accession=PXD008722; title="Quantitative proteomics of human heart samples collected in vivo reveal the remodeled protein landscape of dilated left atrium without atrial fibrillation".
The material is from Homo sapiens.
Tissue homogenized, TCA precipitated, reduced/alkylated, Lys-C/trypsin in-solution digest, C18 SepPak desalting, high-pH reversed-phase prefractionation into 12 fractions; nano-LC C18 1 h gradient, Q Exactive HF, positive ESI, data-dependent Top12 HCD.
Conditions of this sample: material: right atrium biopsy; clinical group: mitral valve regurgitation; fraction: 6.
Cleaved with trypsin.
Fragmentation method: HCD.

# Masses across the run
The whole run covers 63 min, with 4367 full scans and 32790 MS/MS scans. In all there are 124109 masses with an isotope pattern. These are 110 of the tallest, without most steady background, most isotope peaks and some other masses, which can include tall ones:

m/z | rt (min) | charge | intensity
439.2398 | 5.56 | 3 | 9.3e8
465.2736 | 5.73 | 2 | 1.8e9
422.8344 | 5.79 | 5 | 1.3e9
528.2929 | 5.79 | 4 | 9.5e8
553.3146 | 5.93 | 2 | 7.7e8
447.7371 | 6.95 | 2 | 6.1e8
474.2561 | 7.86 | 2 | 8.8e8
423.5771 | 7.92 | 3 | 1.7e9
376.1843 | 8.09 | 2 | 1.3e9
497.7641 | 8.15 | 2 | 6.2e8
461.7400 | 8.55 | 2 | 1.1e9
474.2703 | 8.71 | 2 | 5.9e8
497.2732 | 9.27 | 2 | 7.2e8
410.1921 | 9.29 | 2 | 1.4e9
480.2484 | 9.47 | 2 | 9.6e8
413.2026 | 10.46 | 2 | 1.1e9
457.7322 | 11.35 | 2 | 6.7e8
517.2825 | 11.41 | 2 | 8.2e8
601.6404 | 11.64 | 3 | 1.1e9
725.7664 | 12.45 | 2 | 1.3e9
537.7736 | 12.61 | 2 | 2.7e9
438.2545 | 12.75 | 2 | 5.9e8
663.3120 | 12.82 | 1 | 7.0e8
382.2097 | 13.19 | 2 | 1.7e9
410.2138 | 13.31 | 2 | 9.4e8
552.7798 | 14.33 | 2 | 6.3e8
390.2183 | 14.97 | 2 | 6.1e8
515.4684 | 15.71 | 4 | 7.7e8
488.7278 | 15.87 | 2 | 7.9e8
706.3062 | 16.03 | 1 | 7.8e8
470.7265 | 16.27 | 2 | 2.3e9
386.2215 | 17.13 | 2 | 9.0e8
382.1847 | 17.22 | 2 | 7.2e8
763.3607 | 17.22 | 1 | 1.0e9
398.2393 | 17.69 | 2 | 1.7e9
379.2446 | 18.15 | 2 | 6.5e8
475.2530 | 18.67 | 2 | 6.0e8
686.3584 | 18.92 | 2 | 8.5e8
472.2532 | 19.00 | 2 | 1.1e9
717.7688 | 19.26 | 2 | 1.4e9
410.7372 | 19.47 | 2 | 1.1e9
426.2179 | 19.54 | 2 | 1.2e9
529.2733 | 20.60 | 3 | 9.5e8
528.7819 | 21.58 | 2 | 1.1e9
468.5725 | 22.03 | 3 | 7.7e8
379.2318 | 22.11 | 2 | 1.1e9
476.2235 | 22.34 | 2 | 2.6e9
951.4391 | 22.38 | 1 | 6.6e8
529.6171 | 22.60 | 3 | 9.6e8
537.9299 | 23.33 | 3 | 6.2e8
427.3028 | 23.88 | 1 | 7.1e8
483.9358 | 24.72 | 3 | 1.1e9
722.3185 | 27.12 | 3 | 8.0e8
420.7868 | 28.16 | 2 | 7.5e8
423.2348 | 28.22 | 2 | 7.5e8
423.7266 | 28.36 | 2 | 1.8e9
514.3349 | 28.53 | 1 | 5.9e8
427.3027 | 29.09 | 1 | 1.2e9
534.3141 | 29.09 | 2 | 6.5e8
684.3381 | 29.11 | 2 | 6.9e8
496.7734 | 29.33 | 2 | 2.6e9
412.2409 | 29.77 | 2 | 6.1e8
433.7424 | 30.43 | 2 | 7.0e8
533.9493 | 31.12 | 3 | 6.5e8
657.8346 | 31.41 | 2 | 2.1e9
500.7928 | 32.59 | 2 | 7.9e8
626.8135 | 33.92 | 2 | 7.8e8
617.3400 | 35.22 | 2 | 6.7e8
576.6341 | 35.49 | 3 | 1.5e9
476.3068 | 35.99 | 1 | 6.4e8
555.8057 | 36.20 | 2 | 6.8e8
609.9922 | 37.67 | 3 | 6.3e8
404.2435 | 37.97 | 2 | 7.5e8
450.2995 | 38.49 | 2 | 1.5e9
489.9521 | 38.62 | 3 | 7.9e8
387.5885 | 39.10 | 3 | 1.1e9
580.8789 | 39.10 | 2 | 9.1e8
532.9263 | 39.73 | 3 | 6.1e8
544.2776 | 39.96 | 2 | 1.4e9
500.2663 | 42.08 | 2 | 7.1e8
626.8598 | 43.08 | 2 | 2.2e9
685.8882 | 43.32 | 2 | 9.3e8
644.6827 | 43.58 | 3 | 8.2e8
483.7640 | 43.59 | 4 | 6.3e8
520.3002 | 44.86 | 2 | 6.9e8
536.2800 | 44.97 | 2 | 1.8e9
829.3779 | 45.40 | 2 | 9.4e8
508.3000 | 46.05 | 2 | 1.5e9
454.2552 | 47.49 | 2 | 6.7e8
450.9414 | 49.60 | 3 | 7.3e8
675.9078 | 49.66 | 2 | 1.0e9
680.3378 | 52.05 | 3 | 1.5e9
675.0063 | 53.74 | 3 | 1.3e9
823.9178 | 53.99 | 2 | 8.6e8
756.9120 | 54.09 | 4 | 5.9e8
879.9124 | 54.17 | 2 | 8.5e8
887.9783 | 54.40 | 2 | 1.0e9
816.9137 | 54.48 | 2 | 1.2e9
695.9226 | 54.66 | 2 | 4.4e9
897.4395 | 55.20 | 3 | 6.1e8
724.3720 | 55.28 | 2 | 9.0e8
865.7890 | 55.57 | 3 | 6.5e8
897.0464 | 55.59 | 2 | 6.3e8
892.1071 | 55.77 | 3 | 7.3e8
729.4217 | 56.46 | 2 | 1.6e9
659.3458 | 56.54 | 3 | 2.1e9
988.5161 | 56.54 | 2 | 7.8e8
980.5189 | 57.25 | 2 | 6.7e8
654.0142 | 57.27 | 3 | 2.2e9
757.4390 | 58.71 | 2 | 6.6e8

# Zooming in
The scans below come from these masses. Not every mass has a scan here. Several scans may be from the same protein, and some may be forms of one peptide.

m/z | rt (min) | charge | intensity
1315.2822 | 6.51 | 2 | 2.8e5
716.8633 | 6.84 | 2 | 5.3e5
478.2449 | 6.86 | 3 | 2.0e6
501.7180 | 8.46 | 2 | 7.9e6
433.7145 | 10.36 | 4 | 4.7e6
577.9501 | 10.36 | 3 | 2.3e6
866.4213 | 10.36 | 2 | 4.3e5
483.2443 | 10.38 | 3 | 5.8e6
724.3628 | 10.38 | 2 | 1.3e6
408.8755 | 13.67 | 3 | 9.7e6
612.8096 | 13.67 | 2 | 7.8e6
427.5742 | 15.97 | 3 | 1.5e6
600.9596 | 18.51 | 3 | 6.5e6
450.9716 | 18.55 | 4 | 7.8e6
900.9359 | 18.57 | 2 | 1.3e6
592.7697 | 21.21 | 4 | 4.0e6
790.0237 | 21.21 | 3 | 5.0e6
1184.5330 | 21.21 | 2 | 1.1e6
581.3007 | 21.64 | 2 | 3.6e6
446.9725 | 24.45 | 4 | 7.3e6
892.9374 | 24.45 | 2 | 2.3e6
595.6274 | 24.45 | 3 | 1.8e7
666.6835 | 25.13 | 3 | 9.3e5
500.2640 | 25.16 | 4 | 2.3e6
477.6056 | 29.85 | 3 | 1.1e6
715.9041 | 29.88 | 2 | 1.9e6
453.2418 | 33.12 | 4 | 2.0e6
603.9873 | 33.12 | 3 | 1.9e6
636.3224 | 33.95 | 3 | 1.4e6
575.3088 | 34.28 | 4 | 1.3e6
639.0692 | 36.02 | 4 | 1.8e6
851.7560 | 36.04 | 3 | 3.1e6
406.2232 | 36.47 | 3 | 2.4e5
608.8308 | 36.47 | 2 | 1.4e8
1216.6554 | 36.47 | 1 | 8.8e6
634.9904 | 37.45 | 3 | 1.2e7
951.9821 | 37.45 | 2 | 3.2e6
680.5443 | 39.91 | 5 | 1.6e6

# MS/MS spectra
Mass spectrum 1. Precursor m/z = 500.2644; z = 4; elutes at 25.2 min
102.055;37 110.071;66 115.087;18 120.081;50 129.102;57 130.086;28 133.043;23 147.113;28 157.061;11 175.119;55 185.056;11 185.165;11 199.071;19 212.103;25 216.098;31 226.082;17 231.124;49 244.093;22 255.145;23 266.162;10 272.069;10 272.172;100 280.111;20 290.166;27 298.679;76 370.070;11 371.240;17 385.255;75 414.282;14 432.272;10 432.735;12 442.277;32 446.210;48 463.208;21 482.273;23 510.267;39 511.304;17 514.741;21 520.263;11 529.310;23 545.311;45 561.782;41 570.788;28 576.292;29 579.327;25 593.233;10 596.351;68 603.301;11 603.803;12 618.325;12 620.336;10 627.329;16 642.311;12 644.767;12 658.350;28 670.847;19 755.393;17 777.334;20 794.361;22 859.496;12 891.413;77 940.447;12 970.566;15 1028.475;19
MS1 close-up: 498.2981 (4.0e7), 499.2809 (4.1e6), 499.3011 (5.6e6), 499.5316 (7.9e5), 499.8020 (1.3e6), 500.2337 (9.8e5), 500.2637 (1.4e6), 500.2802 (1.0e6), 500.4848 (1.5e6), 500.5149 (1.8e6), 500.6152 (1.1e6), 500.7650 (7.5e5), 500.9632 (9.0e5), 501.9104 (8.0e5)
Fragment ions:
  175.119 y1 +R
  463.208 y3 +C(cam)Q
  576.292 y4 +I
  794.361 y5 +W(diox)
  891.413 y6 +P
  446.210 y6++
  1028.475 y7 +H
  514.741 y7++
  670.847 y10++ +ALK
  371.240 b3 +RIT
  442.277 b4 +A
  529.310 b5 +S
  658.350 b6 +E
  970.566 b9 +ALK
  777.334 y5-NH3
  511.304 b5-H2O
  545.311 b10-H2O++
  414.282 a4
  102.055 Imm-E
  110.071 Imm-H
  133.043 Imm-C(cam)
Match: RITASEALKHPW(diox)IC(cam)QR
Confidence in the match: 90%
Source protein: Calcium/calmodulin-dependent protein kinase type II subunit delta (CAMK2D, Q13557)

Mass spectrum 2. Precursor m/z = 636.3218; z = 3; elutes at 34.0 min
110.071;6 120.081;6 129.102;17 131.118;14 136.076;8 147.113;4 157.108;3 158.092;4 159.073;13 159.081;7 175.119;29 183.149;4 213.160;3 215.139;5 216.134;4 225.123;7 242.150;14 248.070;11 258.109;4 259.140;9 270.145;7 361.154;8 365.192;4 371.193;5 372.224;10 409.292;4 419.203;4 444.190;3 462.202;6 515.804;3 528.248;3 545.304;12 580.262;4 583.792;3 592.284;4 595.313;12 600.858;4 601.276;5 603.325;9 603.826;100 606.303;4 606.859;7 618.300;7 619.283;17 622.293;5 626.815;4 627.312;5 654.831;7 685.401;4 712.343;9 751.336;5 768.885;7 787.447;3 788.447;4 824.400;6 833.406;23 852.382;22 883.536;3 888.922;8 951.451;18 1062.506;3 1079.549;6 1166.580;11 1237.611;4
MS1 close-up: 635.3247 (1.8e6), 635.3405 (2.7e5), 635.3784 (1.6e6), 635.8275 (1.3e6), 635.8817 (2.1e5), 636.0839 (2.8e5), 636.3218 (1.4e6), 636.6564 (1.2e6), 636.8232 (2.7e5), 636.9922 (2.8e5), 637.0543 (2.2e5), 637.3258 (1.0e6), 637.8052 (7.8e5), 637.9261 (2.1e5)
Fragment ions:
  175.119 y1 +R
  365.192 y2 +W(kyn)
  622.293 y4 +QE
  751.336 y5 +E
  852.382 y6 +T
  951.451 y7 +V
  1079.549 y8 +K
  1166.580 y9 +S
  583.792 y9++
  1237.611 y10 +A
  654.831 y11++ +A
  712.343 y12++ +D
  768.885 y13++ +L
  833.406 y14++ +E
  242.150 b2 +LQ
  371.193 b3 +E
  157.108 y1-H2O
  158.092 y1-NH3
  824.400 y14-H2O++
  888.922 y15-NH3++
  225.123 b2-NH3
  258.109 int(DAA)
Match: LQELDAASKVTEQEW(kyn)R
Confidence in the match: 90%
Source protein: Clathrin light chain B (CLTB, P09497)

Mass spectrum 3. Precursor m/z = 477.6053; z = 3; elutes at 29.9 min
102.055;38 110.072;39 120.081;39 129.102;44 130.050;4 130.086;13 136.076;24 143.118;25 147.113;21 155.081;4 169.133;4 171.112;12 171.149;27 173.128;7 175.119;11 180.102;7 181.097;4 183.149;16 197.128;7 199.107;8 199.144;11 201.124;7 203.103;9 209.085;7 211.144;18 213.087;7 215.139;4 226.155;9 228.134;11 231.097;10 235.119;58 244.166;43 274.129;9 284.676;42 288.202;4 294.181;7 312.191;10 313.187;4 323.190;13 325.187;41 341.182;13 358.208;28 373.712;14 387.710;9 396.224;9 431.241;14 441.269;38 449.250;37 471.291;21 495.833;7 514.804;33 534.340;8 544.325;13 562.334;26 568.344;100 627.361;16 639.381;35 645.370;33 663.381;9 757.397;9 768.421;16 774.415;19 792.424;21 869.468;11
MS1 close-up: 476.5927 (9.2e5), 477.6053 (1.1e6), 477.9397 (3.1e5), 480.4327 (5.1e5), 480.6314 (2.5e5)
Fragment ions:
  147.113 y1 +K
  244.166 y2 +P
  358.208 y3 +N
  471.291 y4 +L
  568.344 y5 +P
  284.676 y5++
  639.381 y6 +A
  768.421 y7 +E
  869.468 y8 +T
  235.119 b2 +HP
  449.250 b4 +TL
  562.334 b5 +L
  663.381 b6 +T
  792.424 b7 +E
  129.102 y1-H2O
  130.086 y1-NH3
  226.155 y2-H2O
  341.182 y3-NH3
  431.241 b4-H2O
  544.325 b5-H2O
  645.370 b6-H2O
  323.190 b6-H2O++
  774.415 b7-H2O
  387.710 b7-H2O++
  534.340 a5
  171.112 int(PT-CO)
  181.097 int(PT-H2O)
  183.149 int(PL-CO)
  197.128 int(TL-H2O)
  199.107 int(PT)
  203.103 int(TE-CO)
  211.144 int(PL)
  213.087 int(TE-H2O)
  215.139 int(TL)
  228.134 int(LN)
  231.097 int(TE)
  294.181 int(PTL-H2O)
  312.191 int(PTL)
  325.187 int(PLN)
  396.224 int(APLN)
  102.055 Imm-E
  110.072 Imm-H
Match: HPTLLTEAPLNPK
Confidence in the match: 99%
Source protein: Actin, alpha cardiac muscle 1 (ACTC1, P68032) (or a close relative)

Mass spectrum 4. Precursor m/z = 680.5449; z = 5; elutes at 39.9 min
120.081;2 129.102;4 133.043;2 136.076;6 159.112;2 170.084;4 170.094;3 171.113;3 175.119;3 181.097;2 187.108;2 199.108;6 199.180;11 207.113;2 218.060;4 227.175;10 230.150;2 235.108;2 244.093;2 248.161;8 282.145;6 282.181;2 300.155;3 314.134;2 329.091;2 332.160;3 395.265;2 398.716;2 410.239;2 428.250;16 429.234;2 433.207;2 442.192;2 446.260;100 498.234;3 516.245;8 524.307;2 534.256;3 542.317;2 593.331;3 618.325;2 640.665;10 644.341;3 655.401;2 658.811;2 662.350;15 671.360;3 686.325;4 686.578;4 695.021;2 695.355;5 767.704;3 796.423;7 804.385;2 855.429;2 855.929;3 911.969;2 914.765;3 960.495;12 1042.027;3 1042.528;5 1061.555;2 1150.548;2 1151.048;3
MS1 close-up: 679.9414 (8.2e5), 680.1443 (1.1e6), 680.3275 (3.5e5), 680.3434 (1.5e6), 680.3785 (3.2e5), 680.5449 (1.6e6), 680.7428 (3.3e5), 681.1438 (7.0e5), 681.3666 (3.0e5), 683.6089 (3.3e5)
Fragment ions:
  175.119 y1 +R
  796.423 y6
  398.716 y6++
  855.429 y13++
  911.969 y14++ +L
  960.495 y15++ +P
  640.665 y15+++
  1042.027 y16++ +Y
  695.021 y16+++
  1150.548 y18++ +GC(cam)
  227.175 b2 +IL
  655.401 b6
  199.180 a2
  314.134 int(PTD)
  429.234 int(LSVE)
  442.192 int(PTDQ)
  120.081 Imm-F
  133.043 Imm-C(cam)
  136.076 Imm-Y
  695.355 y16+++ isotope
  855.929 y13++ isotope
  1042.528 y16++ isotope
  1151.048 y18++ isotope
Match: ILLSVEPTDQGC(cam)YPLNNHLFC(cam)KPC(cam)HVKR as its M+3 isotope
Confidence in the match: 90%
Source protein: Filamin-binding LIM protein 1 (FBLIM1, Q8WUP2)

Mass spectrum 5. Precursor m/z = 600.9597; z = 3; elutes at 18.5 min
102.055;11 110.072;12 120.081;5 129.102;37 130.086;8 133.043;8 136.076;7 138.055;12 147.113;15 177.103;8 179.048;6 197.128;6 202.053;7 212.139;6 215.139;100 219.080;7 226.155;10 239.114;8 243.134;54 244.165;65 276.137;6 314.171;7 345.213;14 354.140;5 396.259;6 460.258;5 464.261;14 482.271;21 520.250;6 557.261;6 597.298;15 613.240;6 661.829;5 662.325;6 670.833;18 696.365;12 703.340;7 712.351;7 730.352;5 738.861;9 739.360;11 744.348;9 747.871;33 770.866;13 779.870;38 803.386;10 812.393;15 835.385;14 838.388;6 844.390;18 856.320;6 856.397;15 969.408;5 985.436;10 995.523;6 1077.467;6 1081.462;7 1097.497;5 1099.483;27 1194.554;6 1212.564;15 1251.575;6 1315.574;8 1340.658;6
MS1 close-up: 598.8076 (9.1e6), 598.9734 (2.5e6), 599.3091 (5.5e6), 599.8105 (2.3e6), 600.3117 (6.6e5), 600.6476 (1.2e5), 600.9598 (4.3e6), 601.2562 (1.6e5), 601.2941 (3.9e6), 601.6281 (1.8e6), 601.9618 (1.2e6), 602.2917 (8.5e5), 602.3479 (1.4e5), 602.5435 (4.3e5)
Fragment ions:
  147.113 y1 +K
  244.165 y2 +P
  345.213 y3 +T
  482.271 y4 +H
  597.298 y5 +D
  696.365 y6 +V
  856.397 y7 +C(cam)
  985.436 y8 +E
  1099.483 y9 +N
  1212.564 y10 +L
  1340.658 y11 +K
  670.833 y11++
  744.348 y12++ +M(ox)
  779.870 y13++ +A
  520.250 y13+++
  844.390 y14++ +E
  243.134 b2 +LE
  314.171 b3 +A
  129.102 y1-H2O
  130.086 y1-NH3
  226.155 y2-H2O
  464.261 y4-H2O
  838.388 y7-H2O
  1081.462 y9-H2O
  1194.554 y10-H2O
  661.829 y11-H2O++
  662.325 y11-NH3++
  712.351 y12-CH4SO++
  747.871 y13-CH4SO++
  770.866 y13-H2O++
  812.393 y14-CH4SO++
  835.385 y14-H2O++
  215.139 a2
  219.080 int(AM(ox))
  239.114 int(HT)
  276.137 int(M(ox)K)
  354.140 int(DHT)
  460.258 int(AM(ox)KL)
  102.055 Imm-E
  110.072 Imm-H
  133.043 Imm-C(cam)
Match: LEAM(ox)KLNEC(cam)VDHTPK
Confidence in the match: 99%
Source protein: Glutathione S-transferase omega-1 (GSTO1, P78417)

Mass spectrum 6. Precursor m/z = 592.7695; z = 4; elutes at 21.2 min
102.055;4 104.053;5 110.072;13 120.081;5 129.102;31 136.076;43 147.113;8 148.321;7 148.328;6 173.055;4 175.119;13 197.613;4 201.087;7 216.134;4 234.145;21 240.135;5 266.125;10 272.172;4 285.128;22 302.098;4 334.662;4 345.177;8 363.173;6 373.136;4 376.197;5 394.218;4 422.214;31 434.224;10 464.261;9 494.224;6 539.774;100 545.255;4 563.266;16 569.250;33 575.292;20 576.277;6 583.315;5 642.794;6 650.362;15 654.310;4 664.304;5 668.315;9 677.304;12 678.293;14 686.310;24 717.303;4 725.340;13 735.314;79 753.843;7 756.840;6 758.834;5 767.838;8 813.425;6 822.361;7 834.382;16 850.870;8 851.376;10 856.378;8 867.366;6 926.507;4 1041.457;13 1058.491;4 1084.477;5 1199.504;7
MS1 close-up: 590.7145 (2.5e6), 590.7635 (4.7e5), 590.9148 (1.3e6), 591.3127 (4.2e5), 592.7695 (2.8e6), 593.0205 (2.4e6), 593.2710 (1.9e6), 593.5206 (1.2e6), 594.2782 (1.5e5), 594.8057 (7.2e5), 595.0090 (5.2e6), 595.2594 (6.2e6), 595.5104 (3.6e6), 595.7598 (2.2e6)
Fragment ions:
  147.113 y1 +K
  234.145 y2 +S
  434.224 y4 +AQ(deam)
  563.266 y5 +E
  678.293 y6 +D
  735.314 y7 +G
  834.382 y8 +V
  1084.477 y10 +SY
  1199.504 y11 +D
  664.304 y12++ +K
  756.840 y14++ +GQ
  822.361 y15++ +M
  850.870 y16++ +G
  266.125 b2 +HQ
  422.214 b4 +GV
  569.250 b5 +M(ox)
  285.128 b5++
  668.315 b6 +V
  334.662 b6++
  725.340 b7 +G
  363.173 b7++
  856.378 b8 +M
  1041.457 b10 +GQ
  642.794 b12++ +KD
  686.310 b13++ +S
  767.838 b14++ +Y
  545.255 b15+++ +V
  129.102 y1-H2O
  216.134 y2-H2O
  345.177 y3-H2O
  717.303 y7-H2O
  576.277 b11-H2O++
  677.304 b13-H2O++
  758.834 b14-H2O++
  394.218 a4
  173.055 int(GD)
  201.087 int(EA)
  302.098 int(GDE)
  373.136 int(GDEA)
  494.224 int(KDSY)
  102.055 Imm-E
  104.053 Imm-M
  110.072 Imm-H
  136.076 Imm-Y
  851.376 y16++ isotope
Match: HQGVM(ox)VGMGQKDSYVGDEAQ(deam)SK
Confidence in the match: 98%
Source protein: Actin, alpha cardiac muscle 1 (ACTC1, P68032) (or a close relative)

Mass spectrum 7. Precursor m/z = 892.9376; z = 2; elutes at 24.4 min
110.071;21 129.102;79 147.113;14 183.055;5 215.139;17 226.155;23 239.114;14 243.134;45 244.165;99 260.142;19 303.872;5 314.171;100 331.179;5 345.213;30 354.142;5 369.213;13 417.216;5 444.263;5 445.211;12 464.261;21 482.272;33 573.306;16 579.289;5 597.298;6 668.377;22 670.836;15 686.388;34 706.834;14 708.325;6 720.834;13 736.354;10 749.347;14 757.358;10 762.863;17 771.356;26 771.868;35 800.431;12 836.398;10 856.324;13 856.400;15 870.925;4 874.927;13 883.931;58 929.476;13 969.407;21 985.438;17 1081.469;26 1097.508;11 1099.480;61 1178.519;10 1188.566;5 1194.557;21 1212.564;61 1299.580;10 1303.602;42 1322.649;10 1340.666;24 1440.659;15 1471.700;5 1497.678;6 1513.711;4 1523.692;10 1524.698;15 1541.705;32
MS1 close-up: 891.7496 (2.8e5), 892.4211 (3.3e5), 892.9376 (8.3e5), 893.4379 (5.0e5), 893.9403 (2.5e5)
Compared with scan 5, this peptide measures about 16.00 Da lighter. Shared peaks include that scan's y4, y5, y7, y8, y9, y10, y11 and y11++. Shifted by that mass, divided by the ion's charge: that scan's y12++ to 736.354, y13++ to 771.868, y14++ to 836.398.
Fragment ions:
  147.113 y1 +K
  244.165 y2 +P
  345.213 y3 +T
  482.272 y4 +H
  597.298 y5 +D
  856.400 y7 +C(cam)V
  985.438 y8 +E
  1099.480 y9 +N
  1212.564 y10 +L
  1340.666 y11 +K
  670.836 y11++
  1471.700 y12 +M
  736.354 y12++
  771.868 y13++ +A
  836.398 y14++ +E
  243.134 b2 +LE
  314.171 b3 +A
  445.211 b4 +M
  573.306 b5 +K
  686.388 b6 +L
  800.431 b7 +N
  929.476 b8 +E
  1188.566 b10 +C(cam)V
  1303.602 b11 +D
  1440.659 b12 +H
  720.834 b12++
  1541.705 b13 +T
  771.356 b13++
  129.102 y1-H2O
  226.155 y2-H2O
  464.261 y4-H2O
  579.289 y5-H2O
  1081.469 y9-H2O
  1194.557 y10-H2O
  1322.649 y11-H2O
  762.863 y13-H2O++
  668.377 b6-H2O
  1523.692 b13-H2O
  215.139 a2
  417.216 a4
  1513.711 a13
  883.931 precursor-H2O++
  239.114 int(HT)
  260.142 int(MK)
  331.179 int(AMK)
  354.142 int(DHT)
  444.263 int(AMKL)
  110.071 Imm-H
  1524.698 b13-H2O isotope
Match: LEAMKLNEC(cam)VDHTPK
Confidence in the match: 99%
Source protein: Glutathione S-transferase omega-1 (GSTO1, P78417)

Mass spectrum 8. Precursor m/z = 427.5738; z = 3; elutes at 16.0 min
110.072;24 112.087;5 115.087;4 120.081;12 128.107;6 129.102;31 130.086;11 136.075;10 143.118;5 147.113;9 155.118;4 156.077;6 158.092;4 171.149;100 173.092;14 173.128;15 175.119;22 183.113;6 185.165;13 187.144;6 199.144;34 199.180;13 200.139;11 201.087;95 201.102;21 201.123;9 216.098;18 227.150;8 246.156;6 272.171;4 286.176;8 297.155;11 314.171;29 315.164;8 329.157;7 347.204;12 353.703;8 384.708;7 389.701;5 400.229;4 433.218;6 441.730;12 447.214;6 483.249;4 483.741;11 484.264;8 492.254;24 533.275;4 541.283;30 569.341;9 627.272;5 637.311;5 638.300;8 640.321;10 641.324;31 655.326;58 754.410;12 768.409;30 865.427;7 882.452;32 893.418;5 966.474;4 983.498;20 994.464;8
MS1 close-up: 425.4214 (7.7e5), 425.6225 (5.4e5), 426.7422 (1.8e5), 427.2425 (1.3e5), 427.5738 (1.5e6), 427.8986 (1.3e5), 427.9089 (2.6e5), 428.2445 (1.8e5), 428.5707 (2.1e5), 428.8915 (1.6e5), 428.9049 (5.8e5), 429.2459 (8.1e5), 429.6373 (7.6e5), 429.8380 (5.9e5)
Fragment ions:
  175.119 y1 +R
  246.156 y2 +A
  347.204 y3 +T
  484.264 y4 +H
  541.283 y5 +G
  655.326 y6 +N
  768.409 y7 +L
  384.708 y7++
  882.452 y8 +N
  441.730 y8++
  983.498 y9 +T
  492.254 y9++
  199.144 b2 +VV
  158.092 y1-NH3
  637.311 y6-H2O
  638.300 y6-NH3
  865.427 y8-NH3
  433.218 y8-NH3++
  966.474 y9-NH3
  483.249 y9-H2O++
  483.741 y9-NH3++
  533.275 y10-NH3++
  171.149 a2
  173.092 int(TA)
  173.128 int(VT-CO)
  183.113 int(VT-H2O)
  201.123 int(VT)
  216.098 int(TN)
  297.155 int(VTN-H2O)
  315.164 int(VTN)
  110.072 Imm-H
  112.087 Imm-R-NH3
Match: VVVTNLNGHTAR
Confidence in the match: 99%
Source protein: Elongator complex protein 2 (ELP2, Q6IA86)

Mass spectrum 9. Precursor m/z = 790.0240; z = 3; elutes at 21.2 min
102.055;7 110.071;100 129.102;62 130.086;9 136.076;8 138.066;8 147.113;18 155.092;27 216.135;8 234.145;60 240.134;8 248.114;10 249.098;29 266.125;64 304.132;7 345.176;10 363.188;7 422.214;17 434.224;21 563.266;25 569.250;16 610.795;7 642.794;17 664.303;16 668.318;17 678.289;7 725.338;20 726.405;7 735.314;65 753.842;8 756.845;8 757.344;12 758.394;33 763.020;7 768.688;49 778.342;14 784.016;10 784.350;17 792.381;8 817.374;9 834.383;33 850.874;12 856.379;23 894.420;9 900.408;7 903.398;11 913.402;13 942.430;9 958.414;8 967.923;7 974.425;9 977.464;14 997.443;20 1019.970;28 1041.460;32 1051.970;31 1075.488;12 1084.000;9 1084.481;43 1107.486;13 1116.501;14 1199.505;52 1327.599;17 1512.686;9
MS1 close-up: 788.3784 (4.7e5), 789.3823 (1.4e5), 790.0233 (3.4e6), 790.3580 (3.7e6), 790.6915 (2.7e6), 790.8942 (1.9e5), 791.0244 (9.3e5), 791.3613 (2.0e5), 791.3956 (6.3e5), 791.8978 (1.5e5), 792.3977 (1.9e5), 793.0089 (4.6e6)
The same neutral mass as scan 6, in a different charge state and at about the same time. Recurring here: scan 6's y6, y7, y8, y10, y11, y12++, y14++ and y16++.
Fragment ions:
  147.113 y1 +K
  234.145 y2 +S
  363.188 y3 +Q(deam)
  434.224 y4 +A
  563.266 y5 +E
  678.289 y6 +D
  735.314 y7 +G
  834.383 y8 +V
  997.443 y9 +Y
  1084.481 y10 +S
  1199.505 y11 +D
  1327.599 y12 +K
  664.303 y12++
  1512.686 y14 +GQ
  756.845 y14++
  850.874 y16++ +GM
  900.408 y17++ +V
  1051.970 y20++ +GVM(ox)
  266.125 b2 +HQ
  422.214 b4 +GV
  569.250 b5 +M(ox)
  668.318 b6 +V
  725.338 b7 +G
  856.379 b8 +M
  913.402 b9 +G
  1041.460 b10 +Q
  642.794 b12++ +KD
  817.374 b15++ +SYV
  903.398 b17++ +GD
  967.923 b18++ +E
  129.102 y1-H2O
  130.086 y1-NH3
  216.135 y2-H2O
  345.176 y3-H2O
  1019.970 y20-CH4SO++
  1107.486 y21-NH3++
  248.114 b2-H2O
  249.098 b2-NH3
  792.381 b8-CH4SO
  977.464 b10-CH4SO
  768.688 precursor-CH4SO+++
  784.016 precursor-H2O+++
  784.350 precursor-NH3+++
  304.132 int(GVM(ox))
  102.055 Imm-E
  110.071 Imm-H
  136.076 Imm-Y
  757.344 y14++ isotope
Match: HQGVM(ox)VGMGQKDSYVGDEAQ(deam)SK
Confidence in the match: 99%
Source protein: Actin, alpha cardiac muscle 1 (ACTC1, P68032) (or a close relative)

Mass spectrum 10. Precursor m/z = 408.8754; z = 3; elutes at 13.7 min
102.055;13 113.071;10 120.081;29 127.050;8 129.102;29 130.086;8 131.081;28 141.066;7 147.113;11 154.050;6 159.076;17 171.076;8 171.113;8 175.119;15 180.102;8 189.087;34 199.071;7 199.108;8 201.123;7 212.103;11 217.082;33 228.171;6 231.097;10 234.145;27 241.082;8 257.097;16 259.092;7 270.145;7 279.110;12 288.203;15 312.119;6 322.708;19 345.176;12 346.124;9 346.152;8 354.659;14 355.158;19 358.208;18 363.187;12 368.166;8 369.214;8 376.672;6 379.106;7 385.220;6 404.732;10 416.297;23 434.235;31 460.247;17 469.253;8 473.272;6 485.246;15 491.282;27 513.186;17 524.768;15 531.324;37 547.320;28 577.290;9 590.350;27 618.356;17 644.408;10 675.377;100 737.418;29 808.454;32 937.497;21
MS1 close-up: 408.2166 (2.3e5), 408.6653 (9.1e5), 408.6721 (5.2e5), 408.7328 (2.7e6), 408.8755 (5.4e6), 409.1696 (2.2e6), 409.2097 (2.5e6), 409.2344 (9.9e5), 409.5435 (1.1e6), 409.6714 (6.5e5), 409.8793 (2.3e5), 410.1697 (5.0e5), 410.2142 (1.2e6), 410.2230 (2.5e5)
Fragment ions:
  147.113 y1 +K
  234.145 y2 +S
  363.187 y3 +E
  491.282 y4 +K
  590.350 y5 +V
  737.418 y6 +F
  369.214 y6++
  808.454 y7 +A
  404.732 y7++
  937.497 y8 +E
  469.253 y8++
  577.290 y10++ +SE
  159.076 b2 +AS
  129.102 y1-H2O
  130.086 y1-NH3
  345.176 y3-H2O
  473.272 y4-H2O
  460.247 y8-H2O++
  524.768 y9-H2O++
  141.066 b2-H2O
  131.081 a2
  346.124 int(SEE)
  102.055 Imm-E
  120.081 Imm-F
Match: ASEEAFVKESK
Confidence in the match: 99%
Source protein: Clathrin light chain B (CLTB, P09497)

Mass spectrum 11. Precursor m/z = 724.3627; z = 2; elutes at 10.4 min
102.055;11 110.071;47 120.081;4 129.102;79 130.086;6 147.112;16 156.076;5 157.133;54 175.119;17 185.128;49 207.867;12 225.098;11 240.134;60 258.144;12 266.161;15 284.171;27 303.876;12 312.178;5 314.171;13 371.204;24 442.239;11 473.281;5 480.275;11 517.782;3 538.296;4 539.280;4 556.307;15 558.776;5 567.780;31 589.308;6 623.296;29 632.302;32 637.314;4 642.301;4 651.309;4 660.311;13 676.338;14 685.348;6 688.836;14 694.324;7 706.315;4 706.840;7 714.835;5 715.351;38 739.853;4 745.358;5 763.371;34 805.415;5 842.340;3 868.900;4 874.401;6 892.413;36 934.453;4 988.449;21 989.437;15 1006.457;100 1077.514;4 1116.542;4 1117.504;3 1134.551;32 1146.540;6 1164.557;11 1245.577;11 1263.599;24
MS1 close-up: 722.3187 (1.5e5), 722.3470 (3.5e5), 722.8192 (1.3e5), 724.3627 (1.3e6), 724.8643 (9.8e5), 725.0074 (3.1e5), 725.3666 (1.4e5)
Fragment ions:
  147.112 y1 +K
  284.171 y2 +H
  371.204 y3 +S
  442.239 y4 +A
  589.308 y5 +F
  676.338 y6 +S
  763.371 y7 +S
  892.413 y8 +E
  1006.457 y9 +N
  1134.551 y10 +K
  567.780 y10++
  1263.599 y11 +E
  632.302 y11++
  688.836 y12++ +L
  185.128 b2 +AL
  314.171 b3 +E
  556.307 b5 +KN
  685.348 b6 +E
  1077.514 b10
  1164.557 b11 +S
  651.309 b12++ +H
  129.102 y1-H2O
  130.086 y1-NH3
  266.161 y2-H2O
  745.358 y7-H2O
  874.401 y8-H2O
  988.449 y9-H2O
  989.437 y9-NH3
  1116.542 y10-H2O
  558.776 y10-H2O++
  1245.577 y11-H2O
  623.296 y11-H2O++
  538.296 b5-H2O
  539.280 b5-NH3
  1146.540 b11-H2O
  642.301 b12-H2O++
  157.133 a2
  715.351 precursor-H2O++
  225.098 int(SH)
  240.134 int(EK-H2O)
  258.144 int(EK)
  102.055 Imm-E
  110.071 Imm-H
  120.081 Imm-F
Match: ALEKNESSFASHK
Confidence in the match: 99%
Source protein: Regulator of microtubule dynamics protein 1 (RMDN1, Q96DB5)

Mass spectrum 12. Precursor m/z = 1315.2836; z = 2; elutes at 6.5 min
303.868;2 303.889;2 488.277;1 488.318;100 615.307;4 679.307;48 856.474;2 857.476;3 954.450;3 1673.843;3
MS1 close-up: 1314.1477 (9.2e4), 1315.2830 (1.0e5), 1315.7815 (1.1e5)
Fragment ions: no assignments
Match: no reliable match

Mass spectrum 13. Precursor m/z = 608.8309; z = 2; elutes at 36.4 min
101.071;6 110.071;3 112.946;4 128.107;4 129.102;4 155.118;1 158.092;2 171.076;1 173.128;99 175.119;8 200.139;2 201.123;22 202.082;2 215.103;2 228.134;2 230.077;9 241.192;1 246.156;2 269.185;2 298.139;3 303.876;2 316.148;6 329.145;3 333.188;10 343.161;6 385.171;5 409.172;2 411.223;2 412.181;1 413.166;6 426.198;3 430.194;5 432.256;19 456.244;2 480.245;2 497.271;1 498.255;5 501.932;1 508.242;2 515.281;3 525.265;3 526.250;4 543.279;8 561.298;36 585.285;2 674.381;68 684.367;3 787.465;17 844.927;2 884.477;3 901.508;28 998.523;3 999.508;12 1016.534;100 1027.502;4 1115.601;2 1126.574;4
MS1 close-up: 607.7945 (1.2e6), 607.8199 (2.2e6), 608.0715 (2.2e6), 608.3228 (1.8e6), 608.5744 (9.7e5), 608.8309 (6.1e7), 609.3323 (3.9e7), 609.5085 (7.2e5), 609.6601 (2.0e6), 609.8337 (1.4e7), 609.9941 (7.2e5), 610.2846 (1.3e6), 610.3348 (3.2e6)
Fragment ions:
  175.119 y1 +R
  246.156 y2 +A
  333.188 y3 +S
  432.256 y4 +V
  561.298 y5 +E
  674.381 y6 +L
  787.465 y7 +L
  901.508 y8 +N
  1016.534 y9 +D
  1115.601 y10 +V
  201.123 b2 +TV
  316.148 b3 +D
  430.194 b4 +N
  543.279 b5 +L
  884.477 b8 +LEV
  158.092 y1-NH3
  998.523 y9-H2O
  999.508 y9-NH3
  298.139 b3-H2O
  412.181 b4-H2O
  413.166 b4-NH3
  525.265 b5-H2O
  526.250 b5-NH3
  173.128 a2
  515.281 a5
  200.139 int(NL-CO)
  202.082 int(DN-CO)
  215.103 int(VD)
  228.134 int(NL)
  230.077 int(DN)
  329.145 int(VDN)
  343.161 int(DNL)
  456.244 int(DNLL)
Match: TVDNLLEVSAR
Confidence in the match: 99%
Source protein: Heat shock protein beta-2 (HSPB2, Q16082)

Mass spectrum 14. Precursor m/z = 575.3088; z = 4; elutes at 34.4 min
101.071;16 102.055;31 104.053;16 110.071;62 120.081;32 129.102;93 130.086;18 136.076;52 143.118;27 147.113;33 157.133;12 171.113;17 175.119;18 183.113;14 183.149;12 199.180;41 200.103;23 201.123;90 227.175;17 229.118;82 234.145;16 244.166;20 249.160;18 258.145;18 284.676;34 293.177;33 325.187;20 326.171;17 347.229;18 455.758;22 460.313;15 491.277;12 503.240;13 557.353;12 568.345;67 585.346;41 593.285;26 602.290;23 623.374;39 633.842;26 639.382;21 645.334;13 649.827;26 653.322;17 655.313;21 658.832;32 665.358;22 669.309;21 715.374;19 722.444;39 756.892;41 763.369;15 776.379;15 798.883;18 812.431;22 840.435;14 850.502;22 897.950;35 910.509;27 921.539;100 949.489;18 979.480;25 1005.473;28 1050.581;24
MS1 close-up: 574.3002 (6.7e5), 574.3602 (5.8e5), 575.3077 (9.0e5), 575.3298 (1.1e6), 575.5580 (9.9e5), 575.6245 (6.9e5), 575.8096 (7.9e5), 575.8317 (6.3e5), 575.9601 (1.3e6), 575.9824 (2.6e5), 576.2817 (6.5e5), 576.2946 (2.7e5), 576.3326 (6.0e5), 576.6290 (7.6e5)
Fragment ions:
  175.119 y1 +R
  585.346 y5
  293.177 y5++
  910.509 y8 +PLN(deam)
  455.758 y8++
  491.277 y9++ +A
  171.113 b2 +VA
  143.118 a2
  102.055 Imm-E
  110.071 Imm-H
Match: VAPEEHPTLLTEAPLN(deam)PKANR
Confidence in the match: 75%
Source protein: Actin, alpha cardiac muscle 1 (ACTC1, P68032) (or a close relative), if the peptide is right

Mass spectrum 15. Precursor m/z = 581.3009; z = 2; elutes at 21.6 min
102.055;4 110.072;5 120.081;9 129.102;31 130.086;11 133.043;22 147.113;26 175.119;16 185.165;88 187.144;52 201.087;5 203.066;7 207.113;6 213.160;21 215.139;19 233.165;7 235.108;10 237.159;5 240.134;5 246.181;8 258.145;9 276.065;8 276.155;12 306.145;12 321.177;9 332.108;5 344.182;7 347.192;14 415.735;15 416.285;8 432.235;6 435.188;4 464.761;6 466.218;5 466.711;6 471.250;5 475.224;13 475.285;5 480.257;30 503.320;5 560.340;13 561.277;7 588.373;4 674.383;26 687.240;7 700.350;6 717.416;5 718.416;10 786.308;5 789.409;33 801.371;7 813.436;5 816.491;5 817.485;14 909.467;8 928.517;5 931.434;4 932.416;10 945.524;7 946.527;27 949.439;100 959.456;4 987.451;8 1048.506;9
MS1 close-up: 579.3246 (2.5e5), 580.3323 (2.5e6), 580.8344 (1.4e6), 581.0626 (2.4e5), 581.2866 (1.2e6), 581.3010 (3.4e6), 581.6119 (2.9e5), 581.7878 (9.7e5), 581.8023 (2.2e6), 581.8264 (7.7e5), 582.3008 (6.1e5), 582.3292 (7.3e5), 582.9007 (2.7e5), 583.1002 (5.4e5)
Fragment ions:
  147.113 y1 +K
  246.181 y2 +V
  416.285 y4 +GL
  503.320 y5 +S
  560.340 y6 +G
  674.383 y7 +N
  789.409 y8 +D
  949.439 y9 +C(cam)
  475.224 y9++
  1048.506 y10 +V
  213.160 b2 +LV
  129.102 y1-H2O
  130.086 y1-NH3
  931.434 y9-H2O
  932.416 y9-NH3
  466.218 y9-H2O++
  466.711 y9-NH3++
  786.308 b8-NH3
  185.165 a2
  240.134 int(SGL-H2O)
  258.145 int(SGL)
  276.065 int(C(cam)D)
  133.043 Imm-C(cam)
Match: LVC(cam)DNGSGLVK
Confidence in the match: 99%
Source protein: Actin, alpha cardiac muscle 1 (ACTC1, P68032) (or a close relative)

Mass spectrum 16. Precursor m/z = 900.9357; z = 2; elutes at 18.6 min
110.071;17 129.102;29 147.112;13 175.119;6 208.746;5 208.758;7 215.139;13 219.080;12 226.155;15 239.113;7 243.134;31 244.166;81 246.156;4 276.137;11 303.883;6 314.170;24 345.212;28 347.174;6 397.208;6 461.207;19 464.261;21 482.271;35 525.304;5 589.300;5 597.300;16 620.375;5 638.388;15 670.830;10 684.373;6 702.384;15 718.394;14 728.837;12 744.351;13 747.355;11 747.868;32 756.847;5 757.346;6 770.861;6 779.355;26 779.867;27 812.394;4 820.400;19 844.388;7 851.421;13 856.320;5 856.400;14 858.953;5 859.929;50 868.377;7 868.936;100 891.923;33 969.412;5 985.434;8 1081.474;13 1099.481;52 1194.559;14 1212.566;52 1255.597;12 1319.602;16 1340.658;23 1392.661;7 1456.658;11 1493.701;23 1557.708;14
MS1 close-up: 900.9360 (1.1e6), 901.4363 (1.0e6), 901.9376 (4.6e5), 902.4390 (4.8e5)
The same neutral mass as scan 5, at another charge and at about the same time. Shared peaks include scan 5's y8, y9, y10, y11, y11++, y12++, y13++ and y14++.
Fragment ions:
  147.112 y1 +K
  244.166 y2 +P
  345.212 y3 +T
  482.271 y4 +H
  597.300 y5 +D
  856.400 y7 +C(cam)V
  985.434 y8 +E
  1099.481 y9 +N
  1212.566 y10 +L
  1340.658 y11 +K
  670.830 y11++
  744.351 y12++ +M(ox)
  779.867 y13++ +A
  844.388 y14++ +E
  243.134 b2 +LE
  314.170 b3 +A
  461.207 b4 +M(ox)
  589.300 b5 +K
  702.384 b6 +L
  1319.602 b11
  1456.658 b12 +H
  728.837 b12++
  1557.708 b13 +T
  779.355 b13++
  129.102 y1-H2O
  226.155 y2-H2O
  464.261 y4-H2O
  1081.474 y9-H2O
  1194.559 y10-H2O
  747.868 y13-CH4SO++
  770.861 y13-H2O++
  812.394 y14-CH4SO++
  397.208 b4-CH4SO
  525.304 b5-CH4SO
  638.388 b6-CH4SO
  684.373 b6-H2O
  1255.597 b11-CH4SO
  1392.661 b12-CH4SO
  1493.701 b13-CH4SO
  215.139 a2
  868.936 precursor-CH4SO++
  891.923 precursor-H2O++
  219.080 int(AM(ox))
  239.113 int(HT)
  276.137 int(M(ox)K)
  347.174 int(AM(ox)K)
  110.071 Imm-H
Match: LEAM(ox)KLNEC(cam)VDHTPK
Confidence in the match: 99%
Source protein: Glutathione S-transferase omega-1 (GSTO1, P78417)

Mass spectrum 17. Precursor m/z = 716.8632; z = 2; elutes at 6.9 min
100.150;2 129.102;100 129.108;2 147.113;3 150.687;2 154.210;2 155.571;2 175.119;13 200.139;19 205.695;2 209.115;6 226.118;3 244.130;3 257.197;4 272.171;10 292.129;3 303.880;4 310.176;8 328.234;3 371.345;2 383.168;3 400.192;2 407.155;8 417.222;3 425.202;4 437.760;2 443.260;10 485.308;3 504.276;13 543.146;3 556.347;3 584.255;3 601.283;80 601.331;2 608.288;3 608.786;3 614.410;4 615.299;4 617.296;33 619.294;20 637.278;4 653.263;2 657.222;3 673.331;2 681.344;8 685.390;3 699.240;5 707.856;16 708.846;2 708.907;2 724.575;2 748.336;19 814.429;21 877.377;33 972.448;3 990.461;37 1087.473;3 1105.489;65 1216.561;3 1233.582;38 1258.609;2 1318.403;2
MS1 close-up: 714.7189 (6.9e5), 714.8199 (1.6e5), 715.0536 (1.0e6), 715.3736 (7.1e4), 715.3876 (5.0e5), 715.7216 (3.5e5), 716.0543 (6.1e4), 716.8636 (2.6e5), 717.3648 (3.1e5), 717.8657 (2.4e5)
Fragment ions:
  175.119 y1 +R
  417.222 y3 +NQ
  619.294 y4 +W(ox)
  748.336 y5 +E
  877.377 y6 +E
  990.461 y7 +L
  1105.489 y8 +D
  1233.582 y9 +K
  617.296 y9++
  681.344 y10++ +K
  200.139 b2 +AK
  328.234 b3 +K
  443.260 b4 +D
  556.347 b5 +L
  685.390 b6 +E
  814.429 b7 +E
  1258.609 b10 +W(ox)NQ
  400.192 y3-NH3
  601.283 y4-H2O
  972.448 y7-H2O
  1087.473 y8-H2O
  1216.561 y9-NH3
  608.288 y9-H2O++
  608.786 y9-NH3++
  707.856 precursor-H2O++
  244.130 int(KD)
  257.197 int(KK)
  485.308 int(KKDL)
Match: AKKDLEEW(ox)NQR
Confidence in the match: 90%
Source protein: Clathrin light chain B (CLTB, P09497)

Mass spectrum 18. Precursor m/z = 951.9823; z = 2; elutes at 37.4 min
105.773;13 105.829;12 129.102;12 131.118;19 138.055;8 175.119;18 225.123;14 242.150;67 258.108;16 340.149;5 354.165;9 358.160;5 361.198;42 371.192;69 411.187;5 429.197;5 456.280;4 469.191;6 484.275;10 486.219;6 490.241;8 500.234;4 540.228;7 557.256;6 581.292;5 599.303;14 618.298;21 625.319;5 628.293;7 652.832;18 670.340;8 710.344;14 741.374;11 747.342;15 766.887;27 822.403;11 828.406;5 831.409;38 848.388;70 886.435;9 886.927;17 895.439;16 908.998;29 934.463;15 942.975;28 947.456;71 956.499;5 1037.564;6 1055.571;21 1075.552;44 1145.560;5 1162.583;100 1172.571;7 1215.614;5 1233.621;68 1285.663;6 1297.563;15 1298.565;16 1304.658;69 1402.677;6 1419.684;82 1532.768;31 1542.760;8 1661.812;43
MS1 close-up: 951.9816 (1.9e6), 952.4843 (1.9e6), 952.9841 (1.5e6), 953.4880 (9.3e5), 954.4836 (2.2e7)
Against scan 2, the neutral mass is about 3.99 Da lighter. The peaks in common include that scan's b2, b3 and y1. Shifted by that mass: that scan's y2 to 361.198, y4 to 618.298, y5 to 747.342, y6 to 848.388, y7 to 947.456.
Fragment ions:
  175.119 y1 +R
  361.198 y2 +W
  490.241 y3 +E
  618.298 y4 +Q
  747.342 y5 +E
  848.388 y6 +T
  947.456 y7 +V
  1075.552 y8 +K
  1162.583 y9 +S
  1233.621 y10 +A
  1304.658 y11 +A
  652.832 y11++
  1419.684 y12 +D
  710.344 y12++
  1532.768 y13 +L
  766.887 y13++
  1661.812 y14 +E
  831.409 y14++
  895.439 y15++ +Q
  242.150 b2 +LQ
  371.192 b3 +E
  484.275 b4 +L
  599.303 b5 +D
  670.340 b6 +A
  741.374 b7 +A
  828.406 b8 +S
  956.499 b9 +K
  1055.571 b10 +V
  1285.663 b12 +TE
  1542.760 b14 +QE
  1145.560 y9-NH3
  1215.614 y10-H2O
  822.403 y14-H2O++
  886.435 y15-H2O++
  886.927 y15-NH3++
  225.123 b2-NH3
  354.165 b3-NH3
  581.292 b5-H2O
  1037.564 b10-H2O
  456.280 a4
  942.975 precursor-H2O++
  258.108 int(QE)
  340.149 int(ELD-H2O)
  358.160 int(ELD)
  429.197 int(ELDA)
  486.219 int(QELD)
Match: LQELDAASKVTEQEWR
Confidence in the match: 99%
Source protein: Clathrin light chain B (CLTB, P09497)

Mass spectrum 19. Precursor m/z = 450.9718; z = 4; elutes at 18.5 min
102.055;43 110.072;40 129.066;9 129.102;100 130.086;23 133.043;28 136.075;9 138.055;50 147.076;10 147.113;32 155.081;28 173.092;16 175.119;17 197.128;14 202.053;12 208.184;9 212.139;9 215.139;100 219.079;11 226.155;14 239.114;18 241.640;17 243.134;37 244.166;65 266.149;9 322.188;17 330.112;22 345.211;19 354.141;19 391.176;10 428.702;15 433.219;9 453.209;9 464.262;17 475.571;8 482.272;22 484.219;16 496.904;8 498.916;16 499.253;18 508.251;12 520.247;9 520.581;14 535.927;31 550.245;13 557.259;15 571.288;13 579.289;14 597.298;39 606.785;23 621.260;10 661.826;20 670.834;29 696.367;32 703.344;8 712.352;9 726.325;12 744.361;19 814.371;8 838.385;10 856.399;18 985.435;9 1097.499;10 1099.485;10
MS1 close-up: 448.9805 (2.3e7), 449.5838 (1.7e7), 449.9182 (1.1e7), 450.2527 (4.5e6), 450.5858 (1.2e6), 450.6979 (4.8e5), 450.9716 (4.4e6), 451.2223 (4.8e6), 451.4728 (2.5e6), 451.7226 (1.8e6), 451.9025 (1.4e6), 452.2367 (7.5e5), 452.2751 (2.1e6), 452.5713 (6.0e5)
Same neutral mass as scan 5, at another charge and at about the same time. Recurring here: scan 5's y4, y5, y6, y7, y8, y9, y11++ and y13+++.
Fragment ions:
  147.113 y1 +K
  244.166 y2 +P
  345.211 y3 +T
  482.272 y4 +H
  241.640 y4++
  597.298 y5 +D
  696.367 y6 +V
  856.399 y7 +C(cam)
  428.702 y7++
  985.435 y8 +E
  1099.485 y9 +N
  550.245 y9++
  606.785 y10++ +L
  670.834 y11++ +K
  520.247 y13+++ +AM(ox)
  243.134 b2 +LE
  129.102 y1-H2O
  130.086 y1-NH3
  226.155 y2-H2O
  464.262 y4-H2O
  579.289 y5-H2O
  838.385 y7-H2O
  484.219 y8-H2O++
  661.826 y11-H2O++
  571.288 b5-H2O
  215.139 a2
  219.079 int(AM(ox))
  239.114 int(HT)
  354.141 int(DHT)
  453.209 int(VDHT)
  102.055 Imm-E
  110.072 Imm-H
  133.043 Imm-C(cam)
  520.581 y13+++ isotope
Match: LEAM(ox)KLNEC(cam)VDHTPK
Confidence in the match: 99%
Source protein: Glutathione S-transferase omega-1 (GSTO1, P78417)

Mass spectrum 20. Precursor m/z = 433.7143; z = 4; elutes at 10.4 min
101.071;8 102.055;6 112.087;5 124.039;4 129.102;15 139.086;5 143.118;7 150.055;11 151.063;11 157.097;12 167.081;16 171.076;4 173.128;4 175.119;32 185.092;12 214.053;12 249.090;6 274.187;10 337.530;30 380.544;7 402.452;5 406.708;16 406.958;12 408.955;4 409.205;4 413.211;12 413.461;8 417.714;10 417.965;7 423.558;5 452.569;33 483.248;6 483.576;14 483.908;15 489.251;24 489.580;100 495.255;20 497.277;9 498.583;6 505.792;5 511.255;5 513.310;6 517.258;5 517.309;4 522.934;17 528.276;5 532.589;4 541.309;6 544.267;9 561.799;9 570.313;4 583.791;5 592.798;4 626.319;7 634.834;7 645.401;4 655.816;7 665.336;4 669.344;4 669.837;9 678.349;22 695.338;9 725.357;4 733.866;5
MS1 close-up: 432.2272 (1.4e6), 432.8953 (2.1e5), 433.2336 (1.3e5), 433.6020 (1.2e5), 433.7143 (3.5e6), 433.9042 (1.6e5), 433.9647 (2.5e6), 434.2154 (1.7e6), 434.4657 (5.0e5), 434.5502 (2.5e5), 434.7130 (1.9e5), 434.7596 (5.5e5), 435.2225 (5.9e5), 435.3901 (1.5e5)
Fragment ions:
  175.119 y1 +R
  505.792 y7++
  337.530 y7+++
  570.313 y8++ +E
  380.544 y8+++
  634.834 y9++ +E
  423.558 y9+++
  678.349 y10++ +S
  452.569 y10+++
  495.255 y11+++ +Q
  544.267 y12+++ +M(ox)
  249.090 b2 +TM(ox)
  497.277 y7-NH3++
  561.799 y8-NH3++
  626.319 y9-NH3++
  669.344 y10-H2O++
  669.837 y10-NH3++
  733.866 y11-NH3++
  185.092 b2-CH4SO
  417.714 precursor-CH4SO++++
  101.071 Imm-Q
  102.055 Imm-E
  112.087 Imm-R-NH3
  417.965 precursor-CH4SO++++ isotope
Match: TM(ox)QSEETRVWHRR
Confidence in the match: 99%
Source protein: Calcium/calmodulin-dependent protein kinase type II subunit delta (CAMK2D, Q13557)

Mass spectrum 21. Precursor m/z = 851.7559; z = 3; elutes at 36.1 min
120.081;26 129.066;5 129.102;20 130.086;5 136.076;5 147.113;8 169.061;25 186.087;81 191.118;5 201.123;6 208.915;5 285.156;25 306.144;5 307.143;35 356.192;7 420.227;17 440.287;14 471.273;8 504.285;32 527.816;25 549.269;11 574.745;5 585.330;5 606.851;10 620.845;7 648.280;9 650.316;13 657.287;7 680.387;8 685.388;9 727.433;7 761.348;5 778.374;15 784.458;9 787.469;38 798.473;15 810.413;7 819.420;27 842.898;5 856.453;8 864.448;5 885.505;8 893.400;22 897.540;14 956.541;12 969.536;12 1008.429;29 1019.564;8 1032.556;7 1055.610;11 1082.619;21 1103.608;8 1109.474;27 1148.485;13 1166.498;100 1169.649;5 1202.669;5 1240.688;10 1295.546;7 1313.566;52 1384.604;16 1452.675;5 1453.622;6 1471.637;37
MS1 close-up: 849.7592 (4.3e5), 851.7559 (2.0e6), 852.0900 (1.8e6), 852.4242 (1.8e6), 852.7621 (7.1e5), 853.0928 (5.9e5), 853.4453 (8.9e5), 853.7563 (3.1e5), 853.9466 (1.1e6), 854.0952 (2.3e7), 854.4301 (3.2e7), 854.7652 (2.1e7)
Fragment ions:
  147.113 y1 +K
  307.143 y2 +C(cam)
  420.227 y3 +I
  549.269 y4 +E
  650.316 y5 +T
  778.374 y6 +Q
  893.400 y7 +D
  1008.429 y8 +D
  1109.474 y9 +T
  1166.498 y10 +G
  1313.566 y11 +F
  657.287 y11++
  1384.604 y12 +A
  1471.637 y13 +S
  186.087 b2 +GQ
  285.156 b3 +V
  356.192 b4 +A
  856.453 b8
  969.536 b9 +L
  1082.619 b10 +I
  1169.649 b11 +S
  585.330 b11++
  1240.688 b12 +A
  620.845 b12++
  129.102 y1-H2O
  130.086 y1-NH3
  761.348 y6-NH3
  1148.485 y10-H2O
  574.745 y10-H2O++
  1295.546 y11-H2O
  648.280 y11-H2O++
  1453.622 y13-H2O
  169.061 b2-NH3
  201.123 int(IS)
  306.144 int(SAF)
  120.081 Imm-F
Match: GQVAKKEDLISAFGTDDQTEIC(cam)K
Confidence in the match: 99%
Source protein: Ribosome maturation protein SBDS (SBDS, Q9Y3A5)

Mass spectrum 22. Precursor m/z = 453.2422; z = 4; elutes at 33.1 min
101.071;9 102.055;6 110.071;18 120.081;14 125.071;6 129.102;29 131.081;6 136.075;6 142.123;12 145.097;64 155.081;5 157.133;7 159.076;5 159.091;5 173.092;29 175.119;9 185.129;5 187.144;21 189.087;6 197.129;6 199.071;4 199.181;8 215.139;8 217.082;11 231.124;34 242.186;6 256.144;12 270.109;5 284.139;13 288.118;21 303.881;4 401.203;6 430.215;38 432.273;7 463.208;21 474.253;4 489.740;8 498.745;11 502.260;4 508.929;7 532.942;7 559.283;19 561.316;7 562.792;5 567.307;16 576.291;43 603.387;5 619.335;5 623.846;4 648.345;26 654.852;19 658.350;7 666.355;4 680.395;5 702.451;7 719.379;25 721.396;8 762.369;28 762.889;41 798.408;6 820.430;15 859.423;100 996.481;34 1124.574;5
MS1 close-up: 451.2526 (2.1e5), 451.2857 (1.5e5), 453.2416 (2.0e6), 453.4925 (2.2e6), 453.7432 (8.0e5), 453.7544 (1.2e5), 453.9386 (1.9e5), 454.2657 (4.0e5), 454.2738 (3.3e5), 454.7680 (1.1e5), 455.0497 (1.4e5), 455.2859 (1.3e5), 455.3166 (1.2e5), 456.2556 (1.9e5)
Compared with scan 1, this peptide measures about 188.09 Da lighter. Shared peaks include that scan's y1, y3 and y4.
Fragment ions:
  175.119 y1 +R
  463.208 y3 +C(cam)Q
  576.291 y4 +I
  762.369 y5 +W
  859.423 y6 +P
  430.215 y6++
  996.481 y7 +H
  498.745 y7++
  1124.574 y8 +K
  562.792 y8++
  619.335 y9++ +L
  654.852 y10++ +A
  719.379 y11++ +E
  762.889 y12++ +S
  508.929 y12+++
  798.408 y13++ +A
  215.139 b2 +IT
  197.129 b2-H2O
  187.144 a2
  131.081 int(AS-CO)
  145.097 int(TA-CO)
  155.081 int(TA-H2O)
  157.133 int(AL-CO)
  159.076 int(AS)
  173.092 int(TA)
  185.129 int(AL)
  189.087 int(SE-CO)
  199.071 int(SE-H2O)
  217.082 int(SE)
  242.186 int(LK)
  256.144 int(PW-CO)
  270.109 int(ASE-H2O)
  284.139 int(PW)
  288.118 int(ASE)
  401.203 int(SEAL)
  101.071 Imm-Q
  102.055 Imm-E
  110.071 Imm-H
  159.091 Imm-W
Match: ITASEALKHPWIC(cam)QR
Confidence in the match: 99%
Source protein: Calcium/calmodulin-dependent protein kinase type II subunit delta (CAMK2D, Q13557)

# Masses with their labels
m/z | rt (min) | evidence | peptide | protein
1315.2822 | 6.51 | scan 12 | no label | -
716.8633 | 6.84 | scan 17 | AKKDLEEW(ox)NQR | CLTB
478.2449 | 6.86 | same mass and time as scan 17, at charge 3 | AKKDLEEW(ox)NQR | CLTB
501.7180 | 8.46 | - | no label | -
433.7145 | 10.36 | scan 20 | TM(ox)QSEETRVWHRR | CAMK2D
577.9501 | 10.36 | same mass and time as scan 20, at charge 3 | TM(ox)QSEETRVWHRR | CAMK2D
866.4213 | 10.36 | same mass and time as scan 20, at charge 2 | TM(ox)QSEETRVWHRR | CAMK2D
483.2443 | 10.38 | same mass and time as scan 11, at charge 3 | ALEKNESSFASHK | RMDN1
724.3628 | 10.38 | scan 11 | ALEKNESSFASHK | RMDN1
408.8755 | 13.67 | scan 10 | ASEEAFVKESK | CLTB
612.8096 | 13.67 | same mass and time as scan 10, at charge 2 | ASEEAFVKESK | CLTB
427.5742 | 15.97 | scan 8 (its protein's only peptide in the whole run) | VVVTNLNGHTAR | ELP2 (rests on one peptide)
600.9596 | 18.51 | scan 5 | LEAM(ox)KLNEC(cam)VDHTPK | GSTO1
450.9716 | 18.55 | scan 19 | LEAM(ox)KLNEC(cam)VDHTPK | GSTO1
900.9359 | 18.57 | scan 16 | LEAM(ox)KLNEC(cam)VDHTPK | GSTO1
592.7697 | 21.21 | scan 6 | HQGVM(ox)VGMGQKDSYVGDEAQ(deam)SK | ACTC1 (or a close relative)
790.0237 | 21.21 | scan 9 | HQGVM(ox)VGMGQKDSYVGDEAQ(deam)SK | ACTC1 (or a close relative)
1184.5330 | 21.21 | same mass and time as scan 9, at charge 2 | HQGVM(ox)VGMGQKDSYVGDEAQ(deam)SK | ACTC1 (or a close relative)
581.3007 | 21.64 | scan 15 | LVC(cam)DNGSGLVK | ACTC1 (or a close relative)
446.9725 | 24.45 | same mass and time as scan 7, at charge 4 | LEAMKLNEC(cam)VDHTPK | GSTO1
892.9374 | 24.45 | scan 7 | LEAMKLNEC(cam)VDHTPK | GSTO1
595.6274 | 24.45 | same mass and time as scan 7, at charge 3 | LEAMKLNEC(cam)VDHTPK | GSTO1
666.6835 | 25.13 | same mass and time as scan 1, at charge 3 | RITASEALKHPW(diox)IC(cam)QR | CAMK2D
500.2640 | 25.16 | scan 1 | RITASEALKHPW(diox)IC(cam)QR | CAMK2D
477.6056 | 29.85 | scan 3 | HPTLLTEAPLNPK | ACTC1 (or a close relative)
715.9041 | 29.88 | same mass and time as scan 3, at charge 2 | HPTLLTEAPLNPK | ACTC1 (or a close relative)
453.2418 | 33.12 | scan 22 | ITASEALKHPWIC(cam)QR | CAMK2D
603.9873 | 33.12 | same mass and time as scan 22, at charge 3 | ITASEALKHPWIC(cam)QR | CAMK2D
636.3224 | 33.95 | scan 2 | LQELDAASKVTEQEW(kyn)R | CLTB
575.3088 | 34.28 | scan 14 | VAPEEHPTLLTEAPLN(deam)PKANR (uncertain) | ACTC1 (or a close relative), if the peptide is right
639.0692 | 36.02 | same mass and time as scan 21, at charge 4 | GQVAKKEDLISAFGTDDQTEIC(cam)K | SBDS
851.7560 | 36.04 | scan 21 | GQVAKKEDLISAFGTDDQTEIC(cam)K | SBDS
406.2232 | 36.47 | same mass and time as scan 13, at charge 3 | TVDNLLEVSAR | HSPB2
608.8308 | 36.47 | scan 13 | TVDNLLEVSAR | HSPB2
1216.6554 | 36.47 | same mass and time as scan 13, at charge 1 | TVDNLLEVSAR | HSPB2
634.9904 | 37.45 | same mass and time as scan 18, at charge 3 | LQELDAASKVTEQEWR | CLTB
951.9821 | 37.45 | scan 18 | LQELDAASKVTEQEWR | CLTB
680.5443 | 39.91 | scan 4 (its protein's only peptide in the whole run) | ILLSVEPTDQGC(cam)YPLNNHLFC(cam)KPC(cam)HVKR as its M+3 isotope | FBLIM1 (rests on one peptide)

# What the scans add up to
- Scans 1, 20 and 22: 3 peptides of Calcium/calmodulin-dependent protein kinase type II subunit delta (CAMK2D, Q13557). These scans cover residues 260-275 and 446-458 of its 499 residues.
- Scans 2, 10, 17 and 18: 3 peptides of Clathrin light chain B (CLTB, P09497). These scans cover residues 114-129, 132-142 and 174-184 of its 229 residues.
- Scans 3, 6, 9 and 15: 3 peptides of Actin, alpha cardiac muscle 1 (ACTC1, P68032). These scans cover residues 10-20, 42-63 and 103-115 of its 377 residues. Each could also come from a close relative. Scan 14 may belong here too.